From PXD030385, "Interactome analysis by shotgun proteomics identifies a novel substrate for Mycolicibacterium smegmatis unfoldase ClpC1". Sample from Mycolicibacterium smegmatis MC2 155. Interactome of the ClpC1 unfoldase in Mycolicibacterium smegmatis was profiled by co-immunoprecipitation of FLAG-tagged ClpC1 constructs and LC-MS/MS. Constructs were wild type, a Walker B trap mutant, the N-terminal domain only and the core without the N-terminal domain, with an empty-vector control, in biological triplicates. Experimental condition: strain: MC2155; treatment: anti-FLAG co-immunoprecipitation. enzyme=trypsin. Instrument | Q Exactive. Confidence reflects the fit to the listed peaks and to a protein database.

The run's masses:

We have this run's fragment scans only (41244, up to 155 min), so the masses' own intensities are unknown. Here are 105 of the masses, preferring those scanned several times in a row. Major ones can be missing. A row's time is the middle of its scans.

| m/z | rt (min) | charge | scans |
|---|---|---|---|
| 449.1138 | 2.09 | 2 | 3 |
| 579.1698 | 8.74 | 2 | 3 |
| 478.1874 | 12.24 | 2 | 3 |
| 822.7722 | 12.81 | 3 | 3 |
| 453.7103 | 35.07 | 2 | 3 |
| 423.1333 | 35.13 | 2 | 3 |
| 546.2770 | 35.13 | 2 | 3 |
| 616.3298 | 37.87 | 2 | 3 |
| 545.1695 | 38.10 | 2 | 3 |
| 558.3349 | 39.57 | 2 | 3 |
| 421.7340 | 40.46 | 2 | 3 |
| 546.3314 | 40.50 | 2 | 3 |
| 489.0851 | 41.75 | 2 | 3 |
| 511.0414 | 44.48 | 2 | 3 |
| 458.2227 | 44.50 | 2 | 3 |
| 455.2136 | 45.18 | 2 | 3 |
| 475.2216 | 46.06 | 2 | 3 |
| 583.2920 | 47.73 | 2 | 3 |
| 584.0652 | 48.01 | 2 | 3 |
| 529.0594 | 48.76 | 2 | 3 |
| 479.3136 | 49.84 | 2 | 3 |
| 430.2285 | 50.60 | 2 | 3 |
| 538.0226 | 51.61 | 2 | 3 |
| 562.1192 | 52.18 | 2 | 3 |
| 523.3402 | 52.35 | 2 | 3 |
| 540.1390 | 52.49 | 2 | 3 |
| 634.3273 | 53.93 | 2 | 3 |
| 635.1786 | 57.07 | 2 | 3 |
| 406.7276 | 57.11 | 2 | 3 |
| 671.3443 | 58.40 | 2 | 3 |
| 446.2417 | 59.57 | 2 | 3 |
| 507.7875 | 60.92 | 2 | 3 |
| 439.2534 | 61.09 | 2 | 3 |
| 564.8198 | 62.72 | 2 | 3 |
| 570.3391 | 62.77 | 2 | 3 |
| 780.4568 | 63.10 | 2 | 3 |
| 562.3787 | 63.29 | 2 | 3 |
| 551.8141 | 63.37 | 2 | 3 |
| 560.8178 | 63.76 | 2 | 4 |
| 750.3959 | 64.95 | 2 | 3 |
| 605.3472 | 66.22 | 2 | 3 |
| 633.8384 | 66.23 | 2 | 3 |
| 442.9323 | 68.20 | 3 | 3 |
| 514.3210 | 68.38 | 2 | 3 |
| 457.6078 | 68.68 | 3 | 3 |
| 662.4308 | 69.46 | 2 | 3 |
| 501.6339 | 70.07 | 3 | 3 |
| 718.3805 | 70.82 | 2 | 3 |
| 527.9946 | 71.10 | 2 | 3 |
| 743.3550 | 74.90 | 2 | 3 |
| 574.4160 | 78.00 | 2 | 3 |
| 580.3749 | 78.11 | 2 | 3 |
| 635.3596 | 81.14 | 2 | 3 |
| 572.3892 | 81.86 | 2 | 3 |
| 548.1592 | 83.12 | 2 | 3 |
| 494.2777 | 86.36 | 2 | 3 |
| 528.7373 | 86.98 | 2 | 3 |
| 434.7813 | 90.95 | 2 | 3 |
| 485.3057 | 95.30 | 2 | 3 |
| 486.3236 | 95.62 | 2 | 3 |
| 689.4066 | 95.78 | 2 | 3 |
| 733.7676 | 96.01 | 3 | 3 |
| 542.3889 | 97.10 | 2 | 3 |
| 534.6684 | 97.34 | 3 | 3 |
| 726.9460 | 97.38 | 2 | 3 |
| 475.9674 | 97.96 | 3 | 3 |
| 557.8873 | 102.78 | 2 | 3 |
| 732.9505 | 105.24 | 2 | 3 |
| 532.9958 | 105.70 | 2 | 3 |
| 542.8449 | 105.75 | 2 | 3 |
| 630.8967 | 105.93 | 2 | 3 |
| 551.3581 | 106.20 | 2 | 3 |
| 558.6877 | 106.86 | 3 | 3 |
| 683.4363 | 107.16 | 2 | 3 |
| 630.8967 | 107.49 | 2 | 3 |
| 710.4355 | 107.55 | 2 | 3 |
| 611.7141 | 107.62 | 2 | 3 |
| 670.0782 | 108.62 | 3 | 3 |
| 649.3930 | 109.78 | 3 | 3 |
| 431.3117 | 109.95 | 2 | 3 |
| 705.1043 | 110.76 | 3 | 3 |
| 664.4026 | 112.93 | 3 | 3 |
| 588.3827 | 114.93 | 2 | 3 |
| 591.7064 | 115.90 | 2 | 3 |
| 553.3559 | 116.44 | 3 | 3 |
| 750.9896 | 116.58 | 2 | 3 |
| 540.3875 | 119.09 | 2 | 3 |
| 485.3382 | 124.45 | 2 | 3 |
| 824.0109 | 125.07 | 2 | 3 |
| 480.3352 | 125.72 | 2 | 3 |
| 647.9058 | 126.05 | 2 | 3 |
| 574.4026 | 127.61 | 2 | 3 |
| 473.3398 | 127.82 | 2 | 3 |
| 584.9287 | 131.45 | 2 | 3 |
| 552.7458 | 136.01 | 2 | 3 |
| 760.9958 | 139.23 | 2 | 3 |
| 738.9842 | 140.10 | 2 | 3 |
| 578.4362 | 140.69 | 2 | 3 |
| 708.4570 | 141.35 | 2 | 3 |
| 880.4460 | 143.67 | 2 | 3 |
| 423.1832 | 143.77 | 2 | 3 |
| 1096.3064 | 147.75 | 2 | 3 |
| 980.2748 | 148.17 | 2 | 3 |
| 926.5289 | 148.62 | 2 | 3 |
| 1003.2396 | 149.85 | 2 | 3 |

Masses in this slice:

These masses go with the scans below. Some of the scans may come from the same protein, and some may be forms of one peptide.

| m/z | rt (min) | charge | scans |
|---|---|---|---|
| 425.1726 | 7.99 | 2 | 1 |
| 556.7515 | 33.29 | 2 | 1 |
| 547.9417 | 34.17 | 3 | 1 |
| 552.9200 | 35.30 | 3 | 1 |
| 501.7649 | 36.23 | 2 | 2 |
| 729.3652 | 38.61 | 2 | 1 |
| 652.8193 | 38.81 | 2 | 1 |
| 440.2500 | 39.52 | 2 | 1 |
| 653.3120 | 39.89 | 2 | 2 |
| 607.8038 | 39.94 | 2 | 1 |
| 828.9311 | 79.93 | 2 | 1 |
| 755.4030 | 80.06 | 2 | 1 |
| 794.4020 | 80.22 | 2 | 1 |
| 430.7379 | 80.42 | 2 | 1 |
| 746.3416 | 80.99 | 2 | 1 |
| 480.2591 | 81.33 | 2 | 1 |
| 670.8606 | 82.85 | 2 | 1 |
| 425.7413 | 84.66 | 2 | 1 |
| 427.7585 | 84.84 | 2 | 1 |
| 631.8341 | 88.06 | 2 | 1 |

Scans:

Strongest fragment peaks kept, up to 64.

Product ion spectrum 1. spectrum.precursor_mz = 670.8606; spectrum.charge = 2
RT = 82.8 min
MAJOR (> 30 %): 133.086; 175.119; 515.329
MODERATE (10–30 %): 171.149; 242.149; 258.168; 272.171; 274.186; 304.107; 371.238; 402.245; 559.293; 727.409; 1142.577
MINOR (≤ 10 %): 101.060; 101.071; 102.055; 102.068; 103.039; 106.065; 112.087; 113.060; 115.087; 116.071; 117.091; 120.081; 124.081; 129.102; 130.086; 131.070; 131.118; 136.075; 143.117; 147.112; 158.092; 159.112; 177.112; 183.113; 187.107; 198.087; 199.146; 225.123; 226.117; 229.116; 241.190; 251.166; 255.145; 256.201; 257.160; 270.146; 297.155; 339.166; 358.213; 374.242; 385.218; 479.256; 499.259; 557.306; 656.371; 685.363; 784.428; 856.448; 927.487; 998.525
Assignments: {"175.119": "y1", "272.171": "y2", "371.238": "y3", "557.306": "y5", "656.371": "y6", "727.409": "y7", "856.448": "y8", "927.487": "y9", "998.525": "y10", "1142.577": "y12", "199.146": "b2", "158.092": "y1-NH3", "255.145": "y2-NH3", "171.149": "a2", "242.149": "internal AVA", "102.055": "E immonium", "112.087": "R-NH3 immonium"}
Potential peptides:
1. VVGSAAEAVADVPR - near certain, 99%
Protein: 3-oxoacid CoA-transferase, A subunit (scoA, I7F9T4)

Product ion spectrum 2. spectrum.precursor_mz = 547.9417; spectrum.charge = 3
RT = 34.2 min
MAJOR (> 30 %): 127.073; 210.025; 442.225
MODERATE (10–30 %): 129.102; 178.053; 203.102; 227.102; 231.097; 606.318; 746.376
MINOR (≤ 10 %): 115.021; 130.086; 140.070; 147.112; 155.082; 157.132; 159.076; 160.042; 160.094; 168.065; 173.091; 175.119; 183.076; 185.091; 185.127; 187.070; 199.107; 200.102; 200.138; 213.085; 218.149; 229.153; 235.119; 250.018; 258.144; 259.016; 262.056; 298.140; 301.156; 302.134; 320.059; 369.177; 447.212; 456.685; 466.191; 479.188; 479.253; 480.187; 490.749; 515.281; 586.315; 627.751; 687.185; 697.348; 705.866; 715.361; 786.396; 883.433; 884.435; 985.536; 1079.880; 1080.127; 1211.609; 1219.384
Assignments: {"147.112": "y1", "218.149": "y2", "515.281": "y5", "258.144": "y5++", "586.315": "y6", "715.361": "y7", "786.396": "y8", "985.536": "y10", "606.318": "y12++", "705.866": "y14++", "231.097": "b2", "302.134": "b3", "129.102": "y1-H2O", "130.086": "y1-NH3", "200.138": "y2-H2O", "697.348": "y7-H2O", "213.085": "b2-H2O", "203.102": "a2", "298.140": "internal PEA", "369.177": "internal AEAP"}
Potential peptides:
1. TEAQPEAKAEAPAEAK via the M+1 peak - near certain, 99%
Protein: Transcription termination factor Rho (rho, I7G6F1)

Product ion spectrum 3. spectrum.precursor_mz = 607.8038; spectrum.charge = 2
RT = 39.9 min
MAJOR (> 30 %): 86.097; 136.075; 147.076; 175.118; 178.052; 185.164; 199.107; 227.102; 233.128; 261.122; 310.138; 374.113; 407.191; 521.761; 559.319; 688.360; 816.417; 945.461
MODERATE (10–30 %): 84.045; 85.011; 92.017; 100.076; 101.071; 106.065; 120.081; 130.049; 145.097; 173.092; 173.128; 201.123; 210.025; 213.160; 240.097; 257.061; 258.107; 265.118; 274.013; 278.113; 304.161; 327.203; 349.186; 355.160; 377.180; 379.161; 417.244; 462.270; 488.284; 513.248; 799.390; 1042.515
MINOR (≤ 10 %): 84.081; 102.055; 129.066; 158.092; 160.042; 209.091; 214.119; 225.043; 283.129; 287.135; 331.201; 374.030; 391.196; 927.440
Assignments: {"175.118": "y1", "304.161": "y2", "417.244": "y3", "488.284": "y4", "559.319": "y5", "688.360": "y6", "816.417": "y7", "945.461": "y8", "1042.515": "y9", "521.761": "y9++", "173.092": "b2", "158.092": "y1-NH3", "287.135": "y2-NH3", "799.390": "y7-NH3", "513.248": "y9-NH3++", "145.097": "a2", "355.160": "internal PEQ", "84.045": "E-H2O immonium", "86.097": "L/I immonium", "101.071": "Q immonium", "102.055": "E immonium"}
Potential peptides:
1. ATPEQEAALER - near certain, 99%
Protein: Hydrolase (MSMEI_1913, I7FA22)

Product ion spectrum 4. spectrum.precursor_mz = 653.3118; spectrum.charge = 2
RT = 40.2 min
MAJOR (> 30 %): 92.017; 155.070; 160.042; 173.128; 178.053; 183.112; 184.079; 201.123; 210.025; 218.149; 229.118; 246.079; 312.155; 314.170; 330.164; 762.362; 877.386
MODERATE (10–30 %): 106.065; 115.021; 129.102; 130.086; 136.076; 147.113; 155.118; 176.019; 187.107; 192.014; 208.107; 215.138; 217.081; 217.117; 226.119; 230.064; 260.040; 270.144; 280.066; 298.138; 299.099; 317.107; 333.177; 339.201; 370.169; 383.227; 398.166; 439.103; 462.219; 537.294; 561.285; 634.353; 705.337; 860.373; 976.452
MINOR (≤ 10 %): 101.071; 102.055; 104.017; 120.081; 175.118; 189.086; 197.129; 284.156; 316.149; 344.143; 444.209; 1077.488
Assignments: {"147.113": "y1", "218.149": "y2", "333.177": "y3", "462.219": "y4", "561.285": "y5", "705.337": "y7", "762.362": "y8", "877.386": "y9", "976.452": "y10", "1077.488": "y11", "229.118": "b2", "330.164": "b3", "129.102": "y1-H2O", "130.086": "y1-NH3", "316.149": "y3-NH3", "444.209": "y4-H2O", "312.155": "b3-H2O", "201.123": "a2", "317.107": "internal N(+0.98)GGS", "344.143": "internal VED", "102.055": "E immonium"}
Potential peptides:
1. LDTVN(+0.98)GGSVEDAK - near certain, 99%
Protein: Transcription termination factor Rho (rho, I7G6F1)

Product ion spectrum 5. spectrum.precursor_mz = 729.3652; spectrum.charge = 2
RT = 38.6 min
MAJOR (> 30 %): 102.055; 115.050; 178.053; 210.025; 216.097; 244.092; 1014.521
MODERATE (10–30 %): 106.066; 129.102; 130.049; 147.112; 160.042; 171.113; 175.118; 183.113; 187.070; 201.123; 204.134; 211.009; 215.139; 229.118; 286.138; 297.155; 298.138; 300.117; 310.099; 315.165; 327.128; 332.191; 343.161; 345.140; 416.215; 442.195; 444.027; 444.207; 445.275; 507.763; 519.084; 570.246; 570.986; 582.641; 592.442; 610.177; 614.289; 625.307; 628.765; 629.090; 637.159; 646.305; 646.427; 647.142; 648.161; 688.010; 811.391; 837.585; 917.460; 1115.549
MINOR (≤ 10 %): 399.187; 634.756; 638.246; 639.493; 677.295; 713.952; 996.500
Assignments: {"147.112": "y1", "204.134": "y2", "332.191": "y3", "445.275": "y4", "917.460": "y8", "1014.521": "y9", "507.763": "y9++", "115.050": "b2", "244.092": "b3", "343.161": "b4", "444.207": "b5", "129.102": "y1-H2O", "315.165": "y3-NH3", "996.500": "y9-H2O", "216.097": "a3", "416.215": "a5", "286.138": "internal GEV", "327.128": "internal TNE-H2O", "345.140": "internal TNE", "442.195": "internal PTNE", "570.246": "internal PTNEQ", "102.055": "E immonium"}
Potential peptides:
1. GGEVTPTNEQLQGK - near certain, 99%
Protein: EfeO-type cupredoxin-like domain-containing protein (MSMEG_6502, A0R6C7)

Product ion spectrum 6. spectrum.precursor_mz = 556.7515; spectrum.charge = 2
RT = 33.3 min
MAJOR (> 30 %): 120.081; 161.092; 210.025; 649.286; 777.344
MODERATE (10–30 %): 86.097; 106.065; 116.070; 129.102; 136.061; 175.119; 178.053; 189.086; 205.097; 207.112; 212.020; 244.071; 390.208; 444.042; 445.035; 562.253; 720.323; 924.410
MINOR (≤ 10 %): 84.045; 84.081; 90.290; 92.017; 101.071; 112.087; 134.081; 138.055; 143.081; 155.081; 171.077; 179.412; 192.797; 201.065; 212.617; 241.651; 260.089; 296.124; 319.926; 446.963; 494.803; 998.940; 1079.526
Assignments: {"175.119": "y1", "390.208": "y3", "562.253": "y5", "649.286": "y6", "720.323": "y7", "777.344": "y8", "924.410": "y9", "189.086": "b2", "171.077": "b2-H2O", "161.092": "a2", "205.097": "internal FG", "260.089": "internal SGD", "84.045": "Q-NH3 immonium", "101.071": "Q immonium", "112.087": "R-NH3 immonium", "120.081": "F immonium"}
Potential peptides:
1. TSFGASGDQSR - near certain, 99%
Protein: Sulfate-binding protein (MSMEG_4533, A0R0W7)

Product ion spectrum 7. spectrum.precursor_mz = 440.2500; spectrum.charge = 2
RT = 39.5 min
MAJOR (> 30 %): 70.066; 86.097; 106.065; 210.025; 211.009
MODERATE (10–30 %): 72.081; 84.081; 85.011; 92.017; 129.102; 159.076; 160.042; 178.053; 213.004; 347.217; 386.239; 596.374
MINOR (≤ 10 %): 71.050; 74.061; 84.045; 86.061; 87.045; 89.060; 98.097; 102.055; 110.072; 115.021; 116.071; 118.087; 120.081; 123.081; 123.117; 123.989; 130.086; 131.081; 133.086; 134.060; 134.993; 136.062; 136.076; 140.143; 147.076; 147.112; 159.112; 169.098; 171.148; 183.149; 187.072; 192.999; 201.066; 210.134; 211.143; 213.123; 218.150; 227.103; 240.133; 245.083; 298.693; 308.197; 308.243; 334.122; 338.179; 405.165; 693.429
Assignments: {"147.112": "y1", "218.150": "y2", "386.239": "y4", "596.374": "y6", "298.693": "y6++", "693.429": "y7", "347.217": "y7++", "187.072": "b2", "129.102": "y1-H2O", "130.086": "y1-NH3", "159.076": "a2", "240.133": "internal PAA", "308.197": "internal PPL", "70.066": "P immonium", "84.081": "K-NH3 immonium", "86.097": "L/I immonium"}
Potential peptides:
1. DAPPLPAAK - very likely, 95%
Protein: ABC transporter ATP-binding protein (MSMEI_1911, I7FHY8)

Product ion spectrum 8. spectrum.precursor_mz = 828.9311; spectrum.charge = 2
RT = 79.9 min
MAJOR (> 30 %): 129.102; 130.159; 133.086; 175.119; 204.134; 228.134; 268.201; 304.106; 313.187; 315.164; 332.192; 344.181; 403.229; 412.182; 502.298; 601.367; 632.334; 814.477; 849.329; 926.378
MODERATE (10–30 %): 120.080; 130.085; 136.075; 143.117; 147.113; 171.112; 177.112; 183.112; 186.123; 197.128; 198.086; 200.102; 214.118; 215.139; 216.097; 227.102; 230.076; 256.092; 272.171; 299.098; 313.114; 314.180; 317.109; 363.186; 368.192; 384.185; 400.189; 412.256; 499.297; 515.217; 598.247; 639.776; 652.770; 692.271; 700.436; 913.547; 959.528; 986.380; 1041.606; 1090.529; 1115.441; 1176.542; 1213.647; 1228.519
Assignments: {"147.113": "y1", "204.134": "y2", "332.192": "y3", "403.229": "y4", "502.298": "y5", "601.367": "y6", "700.436": "y7", "814.477": "y8", "913.547": "y9", "1041.606": "y10", "1213.647": "y12", "171.112": "b2", "228.134": "b3", "129.102": "y1-H2O", "130.085": "y1-NH3", "186.123": "y2-H2O", "314.180": "y3-H2O", "315.164": "y3-NH3", "598.247": "b7-H2O", "143.117": "a2", "198.086": "internal GGT-H2O", "216.097": "internal GGT", "313.187": "internal VNV", "412.256": "internal VNVV"}
Potential peptides:
1. LGGTDGDQVNVVVAQGK - near certain, 99%
Protein: Ribosome maturation factor RimP (rimP, A0QVM3)

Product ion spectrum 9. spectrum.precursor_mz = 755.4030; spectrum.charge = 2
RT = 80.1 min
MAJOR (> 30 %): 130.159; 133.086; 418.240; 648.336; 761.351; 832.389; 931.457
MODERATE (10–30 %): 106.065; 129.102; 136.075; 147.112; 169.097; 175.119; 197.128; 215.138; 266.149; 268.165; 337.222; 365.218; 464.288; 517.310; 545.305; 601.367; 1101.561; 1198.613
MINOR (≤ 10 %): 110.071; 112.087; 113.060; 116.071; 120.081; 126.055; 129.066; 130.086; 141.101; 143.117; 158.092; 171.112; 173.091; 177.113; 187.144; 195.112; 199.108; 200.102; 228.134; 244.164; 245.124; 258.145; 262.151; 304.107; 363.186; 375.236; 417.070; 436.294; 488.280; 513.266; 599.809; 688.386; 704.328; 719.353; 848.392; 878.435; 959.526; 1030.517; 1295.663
Assignments: {"175.119": "y1", "262.151": "y2", "418.240": "y4", "704.328": "y8", "761.351": "y9", "832.389": "y10", "931.457": "y11", "1030.517": "y12", "1101.561": "y13", "1198.613": "y14", "599.809": "y14++", "1295.663": "y15", "648.336": "y15++", "215.138": "b2", "158.092": "y1-NH3", "245.124": "y2-NH3", "197.128": "b2-H2O", "959.526": "b12-H2O", "187.144": "a2", "129.066": "internal AG", "141.101": "internal PA-CO", "143.117": "internal AV-CO", "169.097": "internal PA", "171.112": "internal AV", "195.112": "internal PP", "199.108": "internal TP", "228.134": "internal VAG", "266.149": "internal PPA", "268.165": "internal PAV", "365.218": "internal PPAV", "464.288": "internal PPAVV", "112.087": "R-NH3 immonium"}
Potential peptides:
1. ITPPAVVAGGGGN(+0.98)GVSR - near certain, 98%
Protein: Uncharacterized protein (MSMEG_3244, A0QXB8)

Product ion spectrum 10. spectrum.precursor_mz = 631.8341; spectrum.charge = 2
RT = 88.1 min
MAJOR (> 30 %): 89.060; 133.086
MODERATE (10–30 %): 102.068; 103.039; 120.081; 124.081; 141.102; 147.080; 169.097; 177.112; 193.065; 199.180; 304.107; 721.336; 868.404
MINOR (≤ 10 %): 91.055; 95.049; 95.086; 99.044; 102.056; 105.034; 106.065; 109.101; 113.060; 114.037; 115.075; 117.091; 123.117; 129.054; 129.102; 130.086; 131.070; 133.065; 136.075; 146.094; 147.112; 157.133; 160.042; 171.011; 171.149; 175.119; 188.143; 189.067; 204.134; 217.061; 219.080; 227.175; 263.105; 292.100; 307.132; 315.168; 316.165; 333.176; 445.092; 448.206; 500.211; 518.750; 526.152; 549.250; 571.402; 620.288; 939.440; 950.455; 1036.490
Assignments: {"147.112": "y1", "204.134": "y2", "333.176": "y3", "448.206": "y4", "549.250": "y5", "620.288": "y6", "721.336": "y7", "868.404": "y8", "939.440": "y9", "1036.490": "y10", "518.750": "y10++", "227.175": "b2", "129.102": "y1-H2O", "130.086": "y1-NH3", "315.168": "y3-H2O", "199.180": "a2", "102.056": "E immonium", "120.081": "F immonium"}
Potential peptides:
1. IIPAFTATDEGK - near certain, 99%
Protein: Sulfate-binding protein (MSMEG_4533, A0R0W7)

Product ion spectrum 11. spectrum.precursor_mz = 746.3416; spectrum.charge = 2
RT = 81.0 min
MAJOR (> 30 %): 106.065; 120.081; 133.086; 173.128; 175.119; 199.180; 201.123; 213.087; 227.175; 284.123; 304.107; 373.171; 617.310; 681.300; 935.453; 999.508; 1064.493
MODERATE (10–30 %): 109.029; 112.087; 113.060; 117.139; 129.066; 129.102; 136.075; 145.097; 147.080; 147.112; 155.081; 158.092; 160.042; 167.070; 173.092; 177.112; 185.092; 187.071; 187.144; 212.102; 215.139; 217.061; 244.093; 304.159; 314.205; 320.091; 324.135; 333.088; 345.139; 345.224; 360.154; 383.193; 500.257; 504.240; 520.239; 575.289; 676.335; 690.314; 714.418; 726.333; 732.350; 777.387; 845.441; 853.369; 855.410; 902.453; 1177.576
Assignments: {"175.119": "y1", "304.159": "y2", "504.240": "y4", "732.350": "y6", "845.441": "y7", "902.453": "y8", "999.508": "y9", "500.257": "y9++", "173.092": "b2", "345.139": "b4", "158.092": "y1-NH3", "155.081": "b2-H2O", "212.102": "b3-H2O", "145.097": "a2", "244.093": "internal AGD", "320.091": "internal GDM(+15.99)", "383.193": "internal PGLD", "112.087": "R-NH3 immonium"}
Potential peptides:
1. TAGDM(+15.99)PGLDIAEER via the M+1 peak - near certain, 99%
Protein: Transcriptional regulator, MarR family protein (MSMEG_6361, A0R5Y7)

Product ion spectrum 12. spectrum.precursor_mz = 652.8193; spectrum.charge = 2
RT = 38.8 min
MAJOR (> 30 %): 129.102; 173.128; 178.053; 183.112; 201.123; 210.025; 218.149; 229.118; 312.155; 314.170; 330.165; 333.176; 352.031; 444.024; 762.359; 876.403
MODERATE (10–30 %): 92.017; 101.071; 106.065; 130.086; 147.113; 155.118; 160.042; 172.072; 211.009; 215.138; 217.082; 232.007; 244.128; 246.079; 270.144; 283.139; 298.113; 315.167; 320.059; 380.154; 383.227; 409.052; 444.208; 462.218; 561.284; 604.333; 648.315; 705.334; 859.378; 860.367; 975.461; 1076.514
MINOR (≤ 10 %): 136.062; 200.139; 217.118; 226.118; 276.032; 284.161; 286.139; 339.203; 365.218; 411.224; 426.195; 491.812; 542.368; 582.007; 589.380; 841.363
Against scan 4, the neutral mass is about 0.98 Da lighter. Shared peaks include scan 4's b3, y1, y2, y3, y4, y5, y7 and y8. Moved by the same mass: scan 4's y9 to 876.403, y11 to 1076.514.
Assignments: {"147.113": "y1", "218.149": "y2", "333.176": "y3", "462.218": "y4", "561.284": "y5", "648.315": "y6", "705.334": "y7", "762.359": "y8", "876.403": "y9", "1076.514": "y11", "229.118": "b2", "330.165": "b3", "129.102": "y1-H2O", "130.086": "y1-NH3", "200.139": "y2-H2O", "315.167": "y3-H2O", "444.208": "y4-H2O", "859.378": "y9-NH3", "312.155": "b3-H2O", "411.224": "b4-H2O", "201.123": "a2", "172.072": "internal NG", "217.082": "internal DT", "226.118": "internal GSV-H2O", "244.128": "internal GSV"}
Potential peptides:
1. LDTVNGGSVEDAK - near certain, 99%
Protein: Transcription termination factor Rho (rho, I7G6F1)

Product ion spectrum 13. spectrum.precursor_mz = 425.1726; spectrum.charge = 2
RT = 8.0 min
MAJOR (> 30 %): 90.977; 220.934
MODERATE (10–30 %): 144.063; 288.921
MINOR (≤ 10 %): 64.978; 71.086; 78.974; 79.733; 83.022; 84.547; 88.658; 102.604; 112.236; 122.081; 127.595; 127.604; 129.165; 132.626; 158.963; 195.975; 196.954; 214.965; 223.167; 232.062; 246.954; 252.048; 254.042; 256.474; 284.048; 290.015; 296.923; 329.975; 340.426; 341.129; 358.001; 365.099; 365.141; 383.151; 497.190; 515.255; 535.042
Assignments: -
Potential peptides: no reliable match

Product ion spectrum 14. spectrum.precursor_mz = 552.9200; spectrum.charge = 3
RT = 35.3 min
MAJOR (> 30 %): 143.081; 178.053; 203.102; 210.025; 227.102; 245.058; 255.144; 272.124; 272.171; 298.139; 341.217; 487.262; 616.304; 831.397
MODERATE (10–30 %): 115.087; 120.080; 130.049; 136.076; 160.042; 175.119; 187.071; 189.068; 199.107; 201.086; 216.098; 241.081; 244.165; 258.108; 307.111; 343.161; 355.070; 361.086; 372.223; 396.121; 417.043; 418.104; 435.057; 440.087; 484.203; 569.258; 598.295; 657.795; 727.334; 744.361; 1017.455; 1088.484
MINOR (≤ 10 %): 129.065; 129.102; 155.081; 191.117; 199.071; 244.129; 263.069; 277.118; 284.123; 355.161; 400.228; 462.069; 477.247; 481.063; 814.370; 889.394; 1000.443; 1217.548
Assignments: {"175.119": "y1", "272.171": "y2", "400.228": "y3", "487.262": "y4", "616.304": "y5", "744.361": "y6", "831.397": "y7", "1017.455": "y9", "1088.484": "y10", "1217.548": "y11", "657.795": "y12++", "143.081": "b2", "272.124": "b3", "343.161": "b4", "569.258": "b6", "255.144": "y2-NH3", "598.295": "y5-H2O", "727.334": "y6-NH3", "814.370": "y7-NH3", "1000.443": "y9-NH3", "115.087": "a2", "244.129": "a3", "129.065": "internal AG", "187.071": "internal GE", "199.107": "internal PE-CO", "201.086": "internal AE", "216.098": "internal SQ", "227.102": "internal PE", "258.108": "internal QE", "298.139": "internal EAP", "355.161": "internal PEAG", "484.203": "internal PEAGE"}
Potential peptides:
1. AAEAPEAGESQESQPR - near certain, 99%
Protein: Transcription termination factor Rho (rho, I7G6F1)

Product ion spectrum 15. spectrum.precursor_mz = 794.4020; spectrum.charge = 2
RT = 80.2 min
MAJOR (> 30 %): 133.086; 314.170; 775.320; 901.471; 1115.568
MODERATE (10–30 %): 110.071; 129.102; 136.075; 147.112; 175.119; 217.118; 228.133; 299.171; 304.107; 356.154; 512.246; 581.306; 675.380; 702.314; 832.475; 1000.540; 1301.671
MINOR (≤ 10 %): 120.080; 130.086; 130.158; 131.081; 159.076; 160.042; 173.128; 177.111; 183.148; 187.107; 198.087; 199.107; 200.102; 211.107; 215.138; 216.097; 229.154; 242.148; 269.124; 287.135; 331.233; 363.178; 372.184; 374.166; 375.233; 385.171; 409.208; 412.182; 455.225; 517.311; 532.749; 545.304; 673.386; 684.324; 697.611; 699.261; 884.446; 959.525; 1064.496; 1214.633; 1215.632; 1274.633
Assignments: {"175.119": "y1", "517.311": "y5", "675.380": "y7", "901.471": "y9", "1000.540": "y10", "1115.568": "y11", "1214.633": "y12", "1301.671": "y13", "159.076": "b2", "287.135": "b3", "374.166": "b4", "884.446": "y9-NH3", "269.124": "b3-H2O", "356.154": "b4-H2O", "455.225": "b5-H2O", "131.081": "a2", "314.170": "internal VDV", "385.171": "internal PESA", "1215.632": "y12 iso1"}
Potential peptides:
1. SAQSVDVPESAITGAR - near certain, 99%
Protein: Uncharacterized protein (MSMEG_3244, A0QXB8)

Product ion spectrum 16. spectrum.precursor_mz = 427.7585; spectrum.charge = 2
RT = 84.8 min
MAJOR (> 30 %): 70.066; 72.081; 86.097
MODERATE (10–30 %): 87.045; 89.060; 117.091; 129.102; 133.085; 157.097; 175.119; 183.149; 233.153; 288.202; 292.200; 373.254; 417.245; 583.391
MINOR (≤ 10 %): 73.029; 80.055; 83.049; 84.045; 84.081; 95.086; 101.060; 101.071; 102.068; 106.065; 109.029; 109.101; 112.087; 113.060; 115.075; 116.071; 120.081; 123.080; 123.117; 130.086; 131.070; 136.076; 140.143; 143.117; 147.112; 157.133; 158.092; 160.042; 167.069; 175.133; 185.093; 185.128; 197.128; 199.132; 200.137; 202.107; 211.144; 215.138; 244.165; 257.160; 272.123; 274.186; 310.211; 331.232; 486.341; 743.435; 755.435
Assignments: {"175.119": "y1", "274.186": "y2", "373.254": "y3", "486.341": "y4", "583.391": "y5", "292.200": "y5++", "755.435": "y7", "157.097": "b2", "272.123": "b3", "158.092": "y1-NH3", "257.160": "y2-NH3", "129.102": "a2", "183.149": "internal PI-CO", "211.144": "internal PI", "310.211": "internal PIV", "70.066": "P immonium", "72.081": "V immonium", "86.097": "L/I immonium", "112.087": "R-NH3 immonium"}
Potential peptides:
1. VGDPIVVR - near certain, 99%
Protein: EfeO-type cupredoxin-like domain-containing protein (MSMEG_6502, A0R6C7)

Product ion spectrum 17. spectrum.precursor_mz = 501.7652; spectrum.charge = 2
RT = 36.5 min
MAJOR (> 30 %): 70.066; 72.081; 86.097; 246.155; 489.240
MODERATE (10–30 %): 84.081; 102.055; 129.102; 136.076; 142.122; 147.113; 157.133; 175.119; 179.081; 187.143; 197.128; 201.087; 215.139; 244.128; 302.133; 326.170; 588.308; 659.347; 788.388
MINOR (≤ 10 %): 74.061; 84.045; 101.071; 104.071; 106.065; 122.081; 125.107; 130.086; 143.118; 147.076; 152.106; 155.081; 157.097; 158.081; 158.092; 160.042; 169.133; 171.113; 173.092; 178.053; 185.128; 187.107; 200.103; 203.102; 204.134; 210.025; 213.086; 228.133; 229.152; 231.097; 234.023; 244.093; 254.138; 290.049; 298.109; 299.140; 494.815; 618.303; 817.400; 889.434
Assignments: {"175.119": "y1", "246.155": "y2", "489.240": "y5", "588.308": "y6", "659.347": "y7", "788.388": "y8", "889.434": "y9", "215.139": "b2", "158.092": "y1-NH3", "197.128": "b2-H2O", "326.170": "b3-H2O", "187.143": "a2", "129.102": "internal VG-CO", "143.118": "internal AV-CO", "157.097": "internal VG", "171.113": "internal AV", "173.092": "internal EA-CO", "201.087": "internal EA", "203.102": "internal TE-CO", "213.086": "internal TE-H2O", "228.133": "internal AVG", "231.097": "internal TE", "244.093": "internal GAD", "302.133": "internal TEA", "72.081": "V immonium", "74.061": "T immonium", "84.045": "E-H2O immonium", "86.097": "L/I immonium", "102.055": "E immonium"}
Potential peptides:
1. LTEAVGADAR - near certain, 99%
Protein: Hydrolase (MSMEI_1913, I7FA22)

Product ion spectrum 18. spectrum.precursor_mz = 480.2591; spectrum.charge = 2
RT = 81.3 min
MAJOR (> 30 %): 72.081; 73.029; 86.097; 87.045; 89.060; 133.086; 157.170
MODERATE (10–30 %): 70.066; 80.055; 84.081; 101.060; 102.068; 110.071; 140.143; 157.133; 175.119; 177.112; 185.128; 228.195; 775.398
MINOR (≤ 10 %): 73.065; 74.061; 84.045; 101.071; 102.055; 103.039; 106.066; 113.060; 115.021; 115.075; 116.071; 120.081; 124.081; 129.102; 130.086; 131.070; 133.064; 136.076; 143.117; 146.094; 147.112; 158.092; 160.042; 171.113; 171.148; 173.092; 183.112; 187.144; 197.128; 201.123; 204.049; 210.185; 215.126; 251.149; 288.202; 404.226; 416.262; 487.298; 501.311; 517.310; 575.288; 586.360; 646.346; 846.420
Assignments: {"175.119": "y1", "404.226": "y4", "517.310": "y5", "646.346": "y6", "775.398": "y7", "846.420": "y8", "185.128": "b2", "158.092": "y1-NH3", "157.133": "a2", "74.061": "T immonium", "84.045": "E-H2O immonium", "86.097": "L/I immonium", "102.055": "E immonium"}
Potential peptides:
1. LAEEIGTAR - near certain, 99%
Protein: 4-hydroxy-3-methylbut-2-en-1-yl diphosphate synthase (flavodoxin) (ispG, I7G6W8)

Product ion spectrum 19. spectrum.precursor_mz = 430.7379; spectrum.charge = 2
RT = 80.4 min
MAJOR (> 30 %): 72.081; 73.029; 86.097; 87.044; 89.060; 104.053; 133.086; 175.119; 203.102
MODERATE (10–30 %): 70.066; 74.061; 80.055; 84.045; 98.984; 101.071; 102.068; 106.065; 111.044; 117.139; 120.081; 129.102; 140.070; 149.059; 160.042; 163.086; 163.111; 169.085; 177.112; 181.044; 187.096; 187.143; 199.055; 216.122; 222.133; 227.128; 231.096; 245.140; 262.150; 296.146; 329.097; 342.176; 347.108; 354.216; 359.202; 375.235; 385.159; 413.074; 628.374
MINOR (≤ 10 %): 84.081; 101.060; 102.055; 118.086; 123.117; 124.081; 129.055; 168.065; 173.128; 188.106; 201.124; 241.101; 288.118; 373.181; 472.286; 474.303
Assignments: {"129.102": "y1-H2O", "187.143": "a2", "72.081": "V immonium", "74.061": "T immonium", "84.045": "E-H2O immonium", "84.081": "K-NH3 immonium", "86.097": "L/I immonium", "102.055": "E immonium"}
Potential peptides:
1. ITVAEAEK - toss-up, 60%
2. anything else - toss-up, 40%
Protein: 3-oxoacid CoA-transferase, A subunit (scoA, I7F9T4), if the peptide is right

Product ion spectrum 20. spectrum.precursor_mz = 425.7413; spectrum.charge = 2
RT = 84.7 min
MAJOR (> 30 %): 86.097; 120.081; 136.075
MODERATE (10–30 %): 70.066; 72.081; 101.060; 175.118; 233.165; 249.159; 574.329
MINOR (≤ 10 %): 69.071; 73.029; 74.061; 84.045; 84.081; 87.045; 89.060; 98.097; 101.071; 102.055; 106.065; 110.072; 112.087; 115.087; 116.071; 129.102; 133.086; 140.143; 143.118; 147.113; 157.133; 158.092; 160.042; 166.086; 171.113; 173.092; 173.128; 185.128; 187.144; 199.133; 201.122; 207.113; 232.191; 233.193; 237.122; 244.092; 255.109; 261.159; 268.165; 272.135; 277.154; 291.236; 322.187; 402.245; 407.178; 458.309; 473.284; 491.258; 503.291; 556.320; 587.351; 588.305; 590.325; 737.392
Assignments: {"175.118": "y1", "402.245": "y3", "503.291": "y4", "574.329": "y5", "737.392": "y6", "277.154": "b2", "158.092": "y1-NH3", "272.135": "y2-NH3", "556.320": "y5-H2O", "249.159": "a2", "173.092": "internal AT", "74.061": "T immonium", "86.097": "L/I immonium", "112.087": "R-NH3 immonium", "136.075": "Y immonium"}
Potential peptides:
1. LYATLNR - near certain, 99%
Protein: Transcriptional regulator, MarR family protein (MSMEG_6361, A0R5Y7)

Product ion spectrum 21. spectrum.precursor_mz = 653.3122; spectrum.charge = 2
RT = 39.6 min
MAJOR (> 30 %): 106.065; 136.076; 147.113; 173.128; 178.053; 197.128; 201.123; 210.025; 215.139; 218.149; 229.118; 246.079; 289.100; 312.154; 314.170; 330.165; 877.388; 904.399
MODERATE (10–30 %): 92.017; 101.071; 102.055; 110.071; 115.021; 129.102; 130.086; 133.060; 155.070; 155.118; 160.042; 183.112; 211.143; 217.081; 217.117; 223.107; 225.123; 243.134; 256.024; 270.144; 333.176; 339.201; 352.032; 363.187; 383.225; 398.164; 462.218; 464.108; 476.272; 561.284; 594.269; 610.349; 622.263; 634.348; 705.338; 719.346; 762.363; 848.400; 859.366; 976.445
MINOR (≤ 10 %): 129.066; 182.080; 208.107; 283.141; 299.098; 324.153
Same precursor as scan 4. Shared peaks include that scan's y1, y2, y3, y4, y5, y7, y8 and y9.
Assignments: {"147.113": "y1", "218.149": "y2", "333.176": "y3", "462.218": "y4", "561.284": "y5", "705.338": "y7", "762.363": "y8", "877.388": "y9", "229.118": "b2", "330.165": "b3", "129.102": "y1-H2O", "130.086": "y1-NH3", "312.154": "b3-H2O", "201.123": "a2", "102.055": "E immonium"}
Potential peptides:
1. LDTVN(+0.98)GGSVEDAK - near certain, 99%
Protein: Transcription termination factor Rho (rho, I7G6F1)

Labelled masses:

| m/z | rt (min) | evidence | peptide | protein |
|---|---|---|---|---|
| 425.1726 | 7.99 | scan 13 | not assigned | - |
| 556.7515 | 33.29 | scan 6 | TSFGASGDQSR | Sulfate-binding protein (A0R0W7) |
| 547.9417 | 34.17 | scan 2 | TEAQPEAKAEAPAEAK via the M+1 peak | rho |
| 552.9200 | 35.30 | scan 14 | AAEAPEAGESQESQPR | rho |
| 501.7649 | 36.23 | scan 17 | LTEAVGADAR | Hydrolase (I7FA22) |
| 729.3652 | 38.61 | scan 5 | GGEVTPTNEQLQGK | EfeO-type cupredoxin-like domain-containing protein (A0R6C7) |
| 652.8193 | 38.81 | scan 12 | LDTVNGGSVEDAK | rho |
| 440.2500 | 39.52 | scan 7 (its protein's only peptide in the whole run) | DAPPLPAAK | ABC transporter ATP-binding protein (I7FHY8) (rests on one peptide) |
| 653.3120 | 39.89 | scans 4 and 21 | LDTVN(+0.98)GGSVEDAK | rho |
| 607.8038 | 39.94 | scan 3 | ATPEQEAALER | Hydrolase (I7FA22) |
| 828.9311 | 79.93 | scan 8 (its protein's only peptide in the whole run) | LGGTDGDQVNVVVAQGK | rimP (rests on one peptide) |
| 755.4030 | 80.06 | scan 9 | ITPPAVVAGGGGN(+0.98)GVSR | Uncharacterized protein (A0QXB8) |
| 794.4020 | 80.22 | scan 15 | SAQSVDVPESAITGAR | Uncharacterized protein (A0QXB8) |
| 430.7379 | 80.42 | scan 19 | ITVAEAEK (uncertain) | scoA, if the peptide is right |
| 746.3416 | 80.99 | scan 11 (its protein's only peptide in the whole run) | TAGDM(+15.99)PGLDIAEER via the M+1 peak | Transcriptional regulator, MarR family protein (A0R5Y7) (rests on one peptide) |
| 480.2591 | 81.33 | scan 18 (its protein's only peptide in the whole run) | LAEEIGTAR | ispG (rests on one peptide) |
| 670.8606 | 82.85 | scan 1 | VVGSAAEAVADVPR | scoA |
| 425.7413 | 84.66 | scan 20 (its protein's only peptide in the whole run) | LYATLNR | Transcriptional regulator, MarR family protein (A0R5Y7) (rests on one peptide) |
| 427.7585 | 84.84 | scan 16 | VGDPIVVR | EfeO-type cupredoxin-like domain-containing protein (A0R6C7) |
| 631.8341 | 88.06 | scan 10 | IIPAFTATDEGK | Sulfate-binding protein (A0R0W7) |

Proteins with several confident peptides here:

- Scans 2, 4, 12, 14 and 21: 3 peptides of Transcription termination factor Rho (rho, I7G6F1). These scans cover residues 160-175, 193-208 and 377-389 of its 685 residues.
- Scans 3 and 17: 2 peptides of Hydrolase (MSMEI_1913, I7FA22). These scans cover residues 319-329 and 400-409 of its 475 residues.
- Scans 5 and 16: 2 peptides of EfeO-type cupredoxin-like domain-containing protein (MSMEG_6502, A0R6C7). These scans cover residues 69-90 of its 147 residues.
- Scans 6 and 10: 2 peptides of Sulfate-binding protein (MSMEG_4533, A0R0W7). These scans cover residues 66-77 and 83-93 of its 349 residues.
- Scans 9 and 15: 2 peptides of Uncharacterized protein (MSMEG_3244, A0QXB8). These scans cover residues 276-308 of its 474 residues.
- Scans 11 and 20: 2 peptides of Transcriptional regulator, MarR family protein (MSMEG_6361, A0R5Y7). These scans cover residues 9-22 and 34-40 of its 170 residues.